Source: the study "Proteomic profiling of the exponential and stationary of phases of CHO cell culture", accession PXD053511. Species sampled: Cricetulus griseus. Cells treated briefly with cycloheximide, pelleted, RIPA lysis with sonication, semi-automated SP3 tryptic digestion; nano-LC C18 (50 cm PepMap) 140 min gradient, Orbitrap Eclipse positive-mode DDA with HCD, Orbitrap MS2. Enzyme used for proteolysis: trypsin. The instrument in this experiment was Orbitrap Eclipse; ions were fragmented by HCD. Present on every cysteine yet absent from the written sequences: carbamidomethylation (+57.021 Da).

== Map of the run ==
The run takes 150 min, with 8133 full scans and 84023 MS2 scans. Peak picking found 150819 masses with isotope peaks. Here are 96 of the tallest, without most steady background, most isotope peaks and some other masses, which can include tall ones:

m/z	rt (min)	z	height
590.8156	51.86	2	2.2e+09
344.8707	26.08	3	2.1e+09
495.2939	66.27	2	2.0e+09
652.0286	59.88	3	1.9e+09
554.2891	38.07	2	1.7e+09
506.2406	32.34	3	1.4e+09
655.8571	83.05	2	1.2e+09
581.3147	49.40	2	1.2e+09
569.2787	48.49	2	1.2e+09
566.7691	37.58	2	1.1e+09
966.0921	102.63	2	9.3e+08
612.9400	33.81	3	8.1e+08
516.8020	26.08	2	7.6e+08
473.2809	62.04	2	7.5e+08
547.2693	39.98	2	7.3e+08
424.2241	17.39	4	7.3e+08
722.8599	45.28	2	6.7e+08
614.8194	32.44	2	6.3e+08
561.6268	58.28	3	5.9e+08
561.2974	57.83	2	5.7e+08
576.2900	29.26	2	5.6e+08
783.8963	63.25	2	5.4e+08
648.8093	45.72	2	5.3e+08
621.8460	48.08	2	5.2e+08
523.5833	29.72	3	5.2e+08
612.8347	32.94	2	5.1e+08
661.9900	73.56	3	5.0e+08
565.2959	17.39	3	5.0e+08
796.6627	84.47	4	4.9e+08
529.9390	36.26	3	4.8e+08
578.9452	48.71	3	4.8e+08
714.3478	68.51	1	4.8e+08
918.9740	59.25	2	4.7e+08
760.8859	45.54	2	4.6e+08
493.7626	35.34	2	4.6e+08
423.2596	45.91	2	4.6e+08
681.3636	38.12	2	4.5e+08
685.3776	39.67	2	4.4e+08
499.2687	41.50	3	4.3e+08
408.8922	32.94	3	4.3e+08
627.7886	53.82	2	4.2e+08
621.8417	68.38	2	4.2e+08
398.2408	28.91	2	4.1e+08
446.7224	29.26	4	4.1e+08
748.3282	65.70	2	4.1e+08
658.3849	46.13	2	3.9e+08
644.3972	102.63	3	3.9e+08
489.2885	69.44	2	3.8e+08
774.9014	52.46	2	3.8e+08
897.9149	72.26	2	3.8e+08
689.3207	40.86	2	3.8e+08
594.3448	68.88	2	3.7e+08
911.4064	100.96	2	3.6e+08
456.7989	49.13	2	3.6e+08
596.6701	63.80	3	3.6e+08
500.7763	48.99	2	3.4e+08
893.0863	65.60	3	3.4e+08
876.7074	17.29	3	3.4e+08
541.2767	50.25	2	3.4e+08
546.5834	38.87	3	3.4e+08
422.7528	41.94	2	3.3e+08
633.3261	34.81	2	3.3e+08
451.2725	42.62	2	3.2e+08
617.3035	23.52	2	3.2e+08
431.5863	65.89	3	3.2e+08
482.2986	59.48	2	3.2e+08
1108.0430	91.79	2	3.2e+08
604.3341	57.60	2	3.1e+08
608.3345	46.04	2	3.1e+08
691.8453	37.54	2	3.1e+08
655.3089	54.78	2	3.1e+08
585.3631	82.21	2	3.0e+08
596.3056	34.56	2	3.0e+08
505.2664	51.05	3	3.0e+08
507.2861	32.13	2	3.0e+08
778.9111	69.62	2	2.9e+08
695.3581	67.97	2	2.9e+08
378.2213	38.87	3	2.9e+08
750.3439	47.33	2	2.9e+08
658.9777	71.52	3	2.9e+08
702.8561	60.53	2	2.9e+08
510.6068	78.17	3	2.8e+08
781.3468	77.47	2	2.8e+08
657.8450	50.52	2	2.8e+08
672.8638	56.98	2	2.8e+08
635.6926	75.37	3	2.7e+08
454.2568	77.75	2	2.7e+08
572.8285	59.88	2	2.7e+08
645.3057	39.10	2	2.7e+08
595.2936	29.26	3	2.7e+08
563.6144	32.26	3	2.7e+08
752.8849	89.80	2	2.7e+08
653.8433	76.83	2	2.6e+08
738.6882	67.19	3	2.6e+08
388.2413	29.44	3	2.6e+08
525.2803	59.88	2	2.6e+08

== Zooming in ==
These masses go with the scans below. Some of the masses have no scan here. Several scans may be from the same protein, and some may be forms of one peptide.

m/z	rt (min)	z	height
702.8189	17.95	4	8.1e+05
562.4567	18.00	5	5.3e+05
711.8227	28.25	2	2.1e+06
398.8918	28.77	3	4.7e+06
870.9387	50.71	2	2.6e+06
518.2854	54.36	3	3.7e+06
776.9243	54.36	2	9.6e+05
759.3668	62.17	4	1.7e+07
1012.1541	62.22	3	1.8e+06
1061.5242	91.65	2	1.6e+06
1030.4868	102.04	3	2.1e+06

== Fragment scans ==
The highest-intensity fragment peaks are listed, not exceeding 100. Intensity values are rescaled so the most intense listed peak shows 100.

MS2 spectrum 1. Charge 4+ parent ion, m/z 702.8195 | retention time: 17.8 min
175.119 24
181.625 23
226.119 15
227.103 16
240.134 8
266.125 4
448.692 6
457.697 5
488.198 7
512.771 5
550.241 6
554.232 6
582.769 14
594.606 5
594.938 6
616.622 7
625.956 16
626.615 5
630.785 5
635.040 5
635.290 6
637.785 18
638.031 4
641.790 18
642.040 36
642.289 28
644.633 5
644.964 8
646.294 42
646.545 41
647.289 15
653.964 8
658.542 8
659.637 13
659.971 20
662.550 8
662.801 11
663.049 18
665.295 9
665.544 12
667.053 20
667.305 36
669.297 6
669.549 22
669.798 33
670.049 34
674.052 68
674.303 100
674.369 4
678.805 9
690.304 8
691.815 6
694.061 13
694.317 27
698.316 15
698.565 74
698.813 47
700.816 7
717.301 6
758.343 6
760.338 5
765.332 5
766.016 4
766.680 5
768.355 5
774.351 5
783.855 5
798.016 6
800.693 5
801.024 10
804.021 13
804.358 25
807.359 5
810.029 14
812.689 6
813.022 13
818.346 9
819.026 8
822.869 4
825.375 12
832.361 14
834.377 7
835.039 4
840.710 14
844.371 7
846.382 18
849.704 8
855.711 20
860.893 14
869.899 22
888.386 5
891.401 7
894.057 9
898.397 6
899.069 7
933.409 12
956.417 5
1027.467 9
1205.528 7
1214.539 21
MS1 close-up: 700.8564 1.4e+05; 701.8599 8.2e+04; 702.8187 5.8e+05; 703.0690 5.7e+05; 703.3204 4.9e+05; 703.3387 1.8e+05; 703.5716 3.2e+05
Peptide candidates: {"KEDDSHTTLHETTATAHTYSSNHQP": "almost certain"}
Labelled peaks: {"698.565": "precursor-NH3^4+", "698.813": "y13-H2O^2+", "869.899": "b16^2+", "1214.539": "b22^2+", "659.971": "b18^3+ isotope", "855.711": "b23^3+", "227.103": "y2-NH3", "625.956": "b17^3+", "698.316": "precursor-H2O^4+", "226.119": "y2-H2O", "647.289": "b11^2+", "860.893": "b16-H2O^2+", "582.769": "b10^2+", "832.361": "y7", "810.029": "b22^3+", "659.637": "b18^3+", "933.409": "y8", "825.375": "b15-H2O^2+", "894.057": "y24^3+", "1027.467": "b9", "240.134": "b2-H2O", "834.377": "b15^2+", "1205.528": "b22-H2O^2+", "891.401": "y16^2+", "488.198": "b4", "594.938": "y16^3+ isotope", "758.343": "y14^2+", "669.297": "y6", "448.692": "b8-H2O^2+", "898.397": "b24^3+", "594.606": "y16^3+", "774.351": "y21^3+", "783.855": "b14^2+", "457.697": "b8^2+", "822.869": "y15^2+"}

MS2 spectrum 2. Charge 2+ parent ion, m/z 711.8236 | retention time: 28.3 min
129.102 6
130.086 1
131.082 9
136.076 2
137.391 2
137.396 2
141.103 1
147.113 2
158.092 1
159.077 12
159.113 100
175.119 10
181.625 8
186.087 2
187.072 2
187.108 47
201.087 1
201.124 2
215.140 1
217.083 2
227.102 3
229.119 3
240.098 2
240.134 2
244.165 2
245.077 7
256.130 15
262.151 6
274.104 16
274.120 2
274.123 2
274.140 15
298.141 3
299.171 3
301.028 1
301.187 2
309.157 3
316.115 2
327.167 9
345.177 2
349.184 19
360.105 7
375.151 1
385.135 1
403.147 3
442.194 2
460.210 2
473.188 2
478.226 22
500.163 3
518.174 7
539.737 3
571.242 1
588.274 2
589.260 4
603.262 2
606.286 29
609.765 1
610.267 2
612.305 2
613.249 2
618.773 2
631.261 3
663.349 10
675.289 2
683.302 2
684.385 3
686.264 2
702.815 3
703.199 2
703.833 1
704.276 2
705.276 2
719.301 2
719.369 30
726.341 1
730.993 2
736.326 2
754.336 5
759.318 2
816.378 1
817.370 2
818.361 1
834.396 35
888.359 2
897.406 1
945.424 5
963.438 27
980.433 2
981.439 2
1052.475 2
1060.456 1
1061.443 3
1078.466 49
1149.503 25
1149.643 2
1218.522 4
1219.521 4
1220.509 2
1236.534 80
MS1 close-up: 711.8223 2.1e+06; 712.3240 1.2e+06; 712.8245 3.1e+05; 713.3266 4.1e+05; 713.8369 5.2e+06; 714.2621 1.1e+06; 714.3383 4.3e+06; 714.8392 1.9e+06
Peptide candidates: {"SVSADEDLQESSR": "almost certain"}
Labelled peaks: {"159.113": "a2", "1236.534": "y11", "1078.466": "y9", "187.108": "b2", "834.396": "y7", "719.369": "y6", "606.286": "y5", "963.438": "y8", "1149.503": "y10", "478.226": "y4", "349.184": "y3", "274.104": "SAD internal", "274.140": "b3", "256.130": "b3-H2O", "159.077": "SA internal", "175.119": "y1", "327.167": "b4-H2O", "131.082": "SA-CO internal", "245.077": "DE internal", "360.105": "DED internal", "262.151": "y2", "945.424": "b9", "1219.521": "y11-H2O isotope", "1218.522": "y11-H2O", "589.260": "y5-NH3", "403.147": "SADE internal", "539.737": "y9^2+", "229.119": "DL internal", "702.815": "precursor-H2O^2+", "1061.443": "y9-NH3", "316.115": "ADE internal", "442.194": "b5-H2O", "217.083": "ES internal", "187.072": "AD internal", "201.124": "DL-CO internal", "473.188": "DEDL internal", "345.177": "b4", "618.773": "y11^2+", "588.274": "y5-H2O", "686.264": "b7-H2O", "704.276": "b7", "158.092": "y1-NH3", "1060.456": "y9-H2O", "571.242": "b6-H2O", "609.765": "y11-H2O^2+"}

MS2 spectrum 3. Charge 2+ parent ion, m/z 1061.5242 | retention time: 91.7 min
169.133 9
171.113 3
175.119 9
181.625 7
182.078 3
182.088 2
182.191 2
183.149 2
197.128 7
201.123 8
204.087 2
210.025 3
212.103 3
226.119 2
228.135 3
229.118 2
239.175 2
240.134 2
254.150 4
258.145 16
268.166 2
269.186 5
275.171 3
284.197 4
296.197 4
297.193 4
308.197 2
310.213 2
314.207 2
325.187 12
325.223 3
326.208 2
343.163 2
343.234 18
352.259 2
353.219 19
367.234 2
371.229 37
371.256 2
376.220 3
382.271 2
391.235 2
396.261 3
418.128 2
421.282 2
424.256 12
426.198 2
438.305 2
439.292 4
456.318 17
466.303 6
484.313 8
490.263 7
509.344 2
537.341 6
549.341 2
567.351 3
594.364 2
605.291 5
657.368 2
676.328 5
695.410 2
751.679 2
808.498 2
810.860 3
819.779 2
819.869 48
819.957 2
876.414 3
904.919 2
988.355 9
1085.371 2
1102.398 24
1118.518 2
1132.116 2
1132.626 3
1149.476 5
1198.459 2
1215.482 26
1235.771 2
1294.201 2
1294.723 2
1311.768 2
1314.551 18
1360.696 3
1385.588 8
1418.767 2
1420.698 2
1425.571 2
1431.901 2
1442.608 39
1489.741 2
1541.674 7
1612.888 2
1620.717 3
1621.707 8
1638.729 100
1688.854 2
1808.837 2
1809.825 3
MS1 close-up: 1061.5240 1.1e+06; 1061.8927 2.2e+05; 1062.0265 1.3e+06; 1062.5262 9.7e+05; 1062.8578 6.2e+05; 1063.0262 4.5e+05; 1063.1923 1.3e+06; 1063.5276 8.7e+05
Peptide candidates: none found

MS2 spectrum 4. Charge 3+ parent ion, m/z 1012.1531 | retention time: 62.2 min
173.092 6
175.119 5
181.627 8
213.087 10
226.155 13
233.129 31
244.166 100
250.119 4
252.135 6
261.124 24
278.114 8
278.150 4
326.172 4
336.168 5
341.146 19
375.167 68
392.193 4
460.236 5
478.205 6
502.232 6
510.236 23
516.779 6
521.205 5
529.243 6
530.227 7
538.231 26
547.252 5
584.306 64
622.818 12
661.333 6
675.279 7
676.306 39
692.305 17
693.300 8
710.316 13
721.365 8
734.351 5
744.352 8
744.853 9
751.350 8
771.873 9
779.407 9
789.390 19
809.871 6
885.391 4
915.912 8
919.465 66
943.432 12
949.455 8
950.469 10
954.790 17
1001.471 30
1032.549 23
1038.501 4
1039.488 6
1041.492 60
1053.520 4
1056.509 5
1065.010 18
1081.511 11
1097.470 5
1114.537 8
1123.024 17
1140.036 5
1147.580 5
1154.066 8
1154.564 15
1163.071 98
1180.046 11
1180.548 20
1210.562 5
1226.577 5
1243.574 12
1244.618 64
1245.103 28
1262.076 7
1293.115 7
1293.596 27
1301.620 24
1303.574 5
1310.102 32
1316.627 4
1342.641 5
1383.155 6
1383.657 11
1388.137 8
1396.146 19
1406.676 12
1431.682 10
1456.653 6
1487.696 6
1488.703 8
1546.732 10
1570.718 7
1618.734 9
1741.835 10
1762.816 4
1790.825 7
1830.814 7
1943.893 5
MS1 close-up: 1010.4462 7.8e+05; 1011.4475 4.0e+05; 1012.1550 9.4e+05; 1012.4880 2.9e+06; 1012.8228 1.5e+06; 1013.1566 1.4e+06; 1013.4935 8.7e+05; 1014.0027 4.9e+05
Peptide candidates: {"ATPYNYPVPVRDDGNMPDIPTHPQDPK": "almost certain"}
Labelled peaks: {"244.166": "y2", "1163.071": "y21^2+", "375.167": "PYN internal", "919.465": "y8", "584.306": "y5", "1244.618": "y11", "676.306": "PTHPQD internal", "233.129": "PY-CO internal", "538.231": "PYNY internal", "261.124": "PY internal", "1301.620": "y23^2+", "1032.549": "y9", "1396.146": "b25^2+", "341.146": "PQD internal", "1065.010": "y19^2+", "692.305": "b6-H2O", "954.790": "y25^3+", "1154.564": "y21-NH3^2+", "710.316": "b6", "226.155": "y2-H2O", "622.818": "y11^2+", "1383.657": "y24^2+ isotope", "1431.682": "y25^2+", "1546.732": "y14", "213.087": "PD internal", "278.114": "YN internal", "1154.066": "y21-H2O^2+", "1488.703": "b13", "1114.537": "y20^2+", "721.365": "y6", "1293.115": "y23-NH3^2+", "530.227": "b5-NH3", "1790.825": "b16", "529.243": "b5-H2O", "661.333": "PDIPTH internal", "252.135": "b3-H2O", "1383.155": "y24^2+", "173.092": "b2", "516.779": "y9^2+", "478.205": "HPQD internal", "734.351": "PYNYPV internal", "336.168": "PTH internal", "460.236": "y8^2+", "547.252": "b5", "1147.580": "y10", "326.172": "PDI internal", "1762.816": "a16", "250.119": "YN-CO internal"}

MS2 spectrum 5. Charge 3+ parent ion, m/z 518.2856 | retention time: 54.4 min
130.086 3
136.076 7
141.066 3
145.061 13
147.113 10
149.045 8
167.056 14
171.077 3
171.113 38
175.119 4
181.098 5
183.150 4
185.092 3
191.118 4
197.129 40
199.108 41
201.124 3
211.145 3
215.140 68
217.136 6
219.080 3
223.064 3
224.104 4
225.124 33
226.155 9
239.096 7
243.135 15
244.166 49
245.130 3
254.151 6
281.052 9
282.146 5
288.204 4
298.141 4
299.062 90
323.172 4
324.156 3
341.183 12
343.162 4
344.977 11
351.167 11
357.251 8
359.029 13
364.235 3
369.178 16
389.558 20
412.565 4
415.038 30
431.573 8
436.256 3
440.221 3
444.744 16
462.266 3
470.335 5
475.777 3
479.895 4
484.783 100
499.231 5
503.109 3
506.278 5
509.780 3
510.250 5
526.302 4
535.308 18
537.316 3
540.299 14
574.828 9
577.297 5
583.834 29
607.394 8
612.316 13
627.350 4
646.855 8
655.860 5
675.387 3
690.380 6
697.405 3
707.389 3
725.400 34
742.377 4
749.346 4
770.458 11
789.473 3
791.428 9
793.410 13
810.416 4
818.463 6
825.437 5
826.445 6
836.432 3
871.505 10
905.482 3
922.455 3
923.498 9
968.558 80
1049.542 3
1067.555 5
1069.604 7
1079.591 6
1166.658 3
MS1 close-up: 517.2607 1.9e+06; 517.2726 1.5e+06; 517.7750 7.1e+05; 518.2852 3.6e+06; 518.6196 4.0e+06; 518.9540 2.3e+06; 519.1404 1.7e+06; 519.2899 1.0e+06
Peptide candidates: {"ELGSPTPTYHLLPK": "almost certain"}
Labelled peaks: {"484.783": "y8^2+", "968.558": "y8", "215.140": "a2", "244.166": "y2", "199.108": "PT internal", "171.113": "LG internal", "725.400": "PTYHLL internal", "225.124": "b2-H2O", "583.834": "y10^2+", "535.308": "y9^2+", "369.178": "b4-H2O", "243.135": "b2", "612.316": "PTYHL internal", "145.061": "GS internal", "770.458": "y6", "871.505": "y7", "147.113": "y1", "574.828": "y10-H2O^2+", "226.155": "y2-H2O", "607.394": "y5", "357.251": "y3", "646.855": "y12-H2O^2+", "1069.604": "y9", "136.076": "imm. Y", "655.860": "y12^2+", "282.146": "b3-H2O", "470.335": "y4", "181.098": "PT-H2O internal", "499.231": "PTYH internal", "343.162": "GSPT internal", "183.150": "LP-CO internal", "627.350": "y11^2+", "526.302": "y9-H2O^2+", "185.092": "SP internal", "130.086": "y1-NH3", "475.777": "y8-H2O^2+", "364.235": "HLL internal", "1166.658": "y10", "211.145": "LP internal", "436.256": "y7^2+"}

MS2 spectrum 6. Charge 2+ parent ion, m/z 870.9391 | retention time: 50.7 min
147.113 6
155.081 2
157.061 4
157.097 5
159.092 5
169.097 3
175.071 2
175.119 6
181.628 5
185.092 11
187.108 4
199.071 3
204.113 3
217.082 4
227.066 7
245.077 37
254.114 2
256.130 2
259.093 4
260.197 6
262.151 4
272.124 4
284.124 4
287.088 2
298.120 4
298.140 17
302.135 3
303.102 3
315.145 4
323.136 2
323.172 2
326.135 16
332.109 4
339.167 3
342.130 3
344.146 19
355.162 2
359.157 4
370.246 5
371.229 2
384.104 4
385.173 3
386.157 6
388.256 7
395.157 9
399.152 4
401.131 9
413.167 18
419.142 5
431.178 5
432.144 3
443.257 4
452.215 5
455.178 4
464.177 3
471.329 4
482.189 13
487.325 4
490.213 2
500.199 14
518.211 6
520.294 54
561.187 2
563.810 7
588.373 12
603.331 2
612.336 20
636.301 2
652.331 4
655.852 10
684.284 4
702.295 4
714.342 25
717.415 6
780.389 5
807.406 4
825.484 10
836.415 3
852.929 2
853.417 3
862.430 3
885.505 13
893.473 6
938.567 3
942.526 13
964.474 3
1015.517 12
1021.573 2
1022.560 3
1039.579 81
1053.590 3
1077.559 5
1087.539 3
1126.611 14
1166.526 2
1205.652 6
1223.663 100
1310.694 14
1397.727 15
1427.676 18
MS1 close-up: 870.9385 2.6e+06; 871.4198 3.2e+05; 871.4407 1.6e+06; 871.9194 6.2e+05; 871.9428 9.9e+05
Peptide candidates: {"EDVSSPSPGPAETVQLK": "almost certain"}
Labelled peaks: {"1223.663": "y12", "1039.579": "y10", "520.294": "y10^2+", "245.077": "b2", "612.336": "y12^2+", "344.146": "b3", "413.167": "b4-H2O", "298.140": "PAE internal", "326.135": "b3-H2O", "1397.727": "y14", "500.199": "b5-H2O", "1310.694": "y13", "1126.611": "y11", "885.505": "y8", "942.526": "y9", "588.373": "y5", "185.092": "SP internal", "655.852": "y13^2+", "227.066": "b2-H2O", "388.256": "y3", "563.810": "y11^2+", "518.211": "b5", "147.113": "y1", "717.415": "y6", "1205.652": "y12-H2O", "260.197": "y2", "452.215": "PGPAE internal", "157.097": "SP-CO internal", "431.178": "b4", "370.246": "y3-H2O", "157.061": "SS-H2O internal", "443.257": "y8^2+", "272.124": "SSP internal", "284.124": "DVS-H2O internal", "187.108": "VS internal", "359.157": "SSPS internal", "702.295": "b7", "487.325": "y4", "217.082": "a2", "684.284": "b7-H2O", "862.430": "precursor-NH3^2+", "169.097": "PA internal", "1022.560": "y10-NH3", "339.167": "PSPG internal", "302.135": "DVS internal", "371.229": "y3-NH3", "490.213": "a5", "254.114": "SSP-H2O internal", "175.071": "SS internal", "603.331": "y12-H2O^2+", "1021.573": "y10-H2O", "355.162": "GPAE internal", "155.081": "PG internal", "323.172": "PGPA internal"}

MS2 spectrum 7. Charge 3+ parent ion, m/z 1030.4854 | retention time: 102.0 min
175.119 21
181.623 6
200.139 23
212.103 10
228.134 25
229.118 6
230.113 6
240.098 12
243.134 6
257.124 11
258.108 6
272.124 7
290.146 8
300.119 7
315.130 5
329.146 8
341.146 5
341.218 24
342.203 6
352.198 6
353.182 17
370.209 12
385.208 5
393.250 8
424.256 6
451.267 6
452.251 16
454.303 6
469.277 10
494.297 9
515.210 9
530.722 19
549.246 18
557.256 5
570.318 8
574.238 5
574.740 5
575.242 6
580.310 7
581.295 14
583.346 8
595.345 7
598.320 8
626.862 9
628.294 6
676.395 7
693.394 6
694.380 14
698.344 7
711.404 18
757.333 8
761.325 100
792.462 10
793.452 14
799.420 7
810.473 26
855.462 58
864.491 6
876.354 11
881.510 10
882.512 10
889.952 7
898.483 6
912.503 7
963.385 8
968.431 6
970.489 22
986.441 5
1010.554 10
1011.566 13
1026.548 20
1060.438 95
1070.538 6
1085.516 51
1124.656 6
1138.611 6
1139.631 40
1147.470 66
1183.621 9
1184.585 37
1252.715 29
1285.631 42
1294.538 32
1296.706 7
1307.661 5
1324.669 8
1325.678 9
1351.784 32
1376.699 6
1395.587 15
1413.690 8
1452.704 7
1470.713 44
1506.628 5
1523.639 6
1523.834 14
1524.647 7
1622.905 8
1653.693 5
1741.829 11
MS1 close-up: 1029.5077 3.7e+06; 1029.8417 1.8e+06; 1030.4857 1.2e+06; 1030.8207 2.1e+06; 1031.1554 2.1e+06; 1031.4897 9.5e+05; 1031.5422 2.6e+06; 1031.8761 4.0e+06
Peptide candidates: {"QQLVELVAEQADLEQTFSPSDPDCVDR": "almost certain"}
Labelled peaks: {"761.325": "y6", "1060.438": "y9", "1147.470": "y10", "1294.538": "y11", "810.473": "b7", "341.218": "QLV internal", "175.119": "y1", "530.722": "y9^2+", "549.246": "y4", "711.404": "b6", "353.182": "b3-NH3", "452.251": "b4-NH3", "1395.587": "y12", "694.380": "b6-NH3", "793.452": "b7-NH3", "581.295": "b5-NH3", "240.098": "b2-NH3", "370.209": "b3", "876.354": "y7", "257.124": "b2", "882.512": "b8 isotope", "792.462": "b7-H2O", "1010.554": "b9", "469.277": "b4", "212.103": "QT-H2O internal", "881.510": "b8", "1325.678": "b12 isotope", "963.385": "y8", "1324.669": "b12", "598.320": "b5", "290.146": "y2", "329.146": "AEQ internal", "1524.647": "y13 isotope", "272.124": "SPS internal", "300.119": "PSD internal", "580.310": "b5-H2O", "451.267": "b4-H2O", "693.394": "b6-H2O", "575.242": "y10^2+ 2nd isotope", "243.134": "EL internal", "1138.611": "b10", "864.491": "b8-NH3", "342.203": "LVE internal", "230.113": "QT internal", "229.118": "VE internal", "258.108": "EQ internal", "352.198": "b3-H2O", "1523.639": "y13", "1506.628": "y13-NH3", "574.740": "y10^2+ isotope", "315.130": "QAD internal", "574.238": "y10^2+", "1307.661": "b12-NH3"}

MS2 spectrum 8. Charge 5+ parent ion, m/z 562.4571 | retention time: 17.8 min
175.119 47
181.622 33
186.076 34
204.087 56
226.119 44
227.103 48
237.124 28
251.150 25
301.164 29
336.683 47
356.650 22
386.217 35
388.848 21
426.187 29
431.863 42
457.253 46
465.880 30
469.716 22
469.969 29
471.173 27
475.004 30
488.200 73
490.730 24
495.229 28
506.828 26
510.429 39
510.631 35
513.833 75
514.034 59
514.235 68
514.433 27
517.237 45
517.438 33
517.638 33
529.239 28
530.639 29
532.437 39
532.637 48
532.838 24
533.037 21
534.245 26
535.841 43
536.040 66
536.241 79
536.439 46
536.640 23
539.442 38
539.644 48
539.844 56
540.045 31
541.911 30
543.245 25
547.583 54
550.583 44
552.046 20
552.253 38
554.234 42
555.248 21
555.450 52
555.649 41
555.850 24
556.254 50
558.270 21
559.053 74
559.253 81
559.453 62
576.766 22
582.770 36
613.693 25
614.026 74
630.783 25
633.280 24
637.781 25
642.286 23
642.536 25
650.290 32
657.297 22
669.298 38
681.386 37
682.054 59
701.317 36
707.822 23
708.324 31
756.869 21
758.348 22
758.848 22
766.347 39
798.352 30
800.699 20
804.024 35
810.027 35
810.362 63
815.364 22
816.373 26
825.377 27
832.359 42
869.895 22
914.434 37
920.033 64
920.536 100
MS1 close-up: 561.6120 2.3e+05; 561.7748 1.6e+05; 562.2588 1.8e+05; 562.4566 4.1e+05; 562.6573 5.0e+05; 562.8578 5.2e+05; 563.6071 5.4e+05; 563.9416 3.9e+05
The same neutral mass as scan 1, at another charge and at about the same time. Recurring here: scan 1's b4, b10^2+, b16^2+, b22^3+, y6, y7 and y14^2+.
Peptide candidates: {"KEDDSHTTLHETTATAHTYSSNHQP": "almost certain"}
Labelled peaks: {"559.253": "precursor-NH3^5+ isotope", "559.053": "precursor-NH3^5+", "488.200": "b4", "514.235": "b9^2+", "810.362": "b22^3+ isotope", "559.453": "precursor-NH3^5+ 2nd isotope", "227.103": "y2-NH3", "226.119": "y2-H2O", "832.359": "y7", "431.863": "b11^3+", "669.298": "y6", "582.770": "b10^2+", "810.027": "b22^3+", "708.324": "y13^2+ isotope", "495.229": "y4", "471.173": "b4-NH3", "825.377": "b15-H2O^2+", "707.822": "y13^2+", "758.848": "y14^2+ isotope", "869.895": "b16^2+", "657.297": "y12^2+", "758.348": "y14^2+", "356.650": "b6^2+", "388.848": "b10^3+"}

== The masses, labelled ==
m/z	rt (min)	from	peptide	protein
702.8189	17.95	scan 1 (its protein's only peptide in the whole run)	KEDDSHTTLHETTATAHTYSSNHQP	Phospholipid phosphatase 1 (A0A061IDN4) (rests on one peptide)
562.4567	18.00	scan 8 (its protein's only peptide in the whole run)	KEDDSHTTLHETTATAHTYSSNHQP	Phospholipid phosphatase 1 (A0A061IDN4) (rests on one peptide)
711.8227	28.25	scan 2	SVSADEDLQESSR	Nelfe
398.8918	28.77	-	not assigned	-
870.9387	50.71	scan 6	EDVSSPSPGPAETVQLK	Slc7a6
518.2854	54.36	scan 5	ELGSPTPTYHLLPK	Slc7a6
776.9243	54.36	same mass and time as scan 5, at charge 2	ELGSPTPTYHLLPK	Slc7a6
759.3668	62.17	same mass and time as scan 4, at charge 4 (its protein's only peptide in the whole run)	ATPYNYPVPVRDDGNMPDIPTHPQDPK	NADH dehydrogenase [ubiquinone] 1 alpha subcomplex subunit 3 (G3I345) (rests on one peptide)
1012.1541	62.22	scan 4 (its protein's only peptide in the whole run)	ATPYNYPVPVRDDGNMPDIPTHPQDPK	NADH dehydrogenase [ubiquinone] 1 alpha subcomplex subunit 3 (G3I345) (rests on one peptide)
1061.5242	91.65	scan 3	not assigned	-
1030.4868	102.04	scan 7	QQLVELVAEQADLEQTFSPSDPDCVDR	Apoptosis inhibitor 5 (A0A8C2LCT6)

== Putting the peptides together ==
- Scans 5 and 6: 2 peptides of Y+L amino acid transporter 2 (Slc7a6, G3HKV8). These scans cover residues 5-18 and 26-42 of its 515 residues.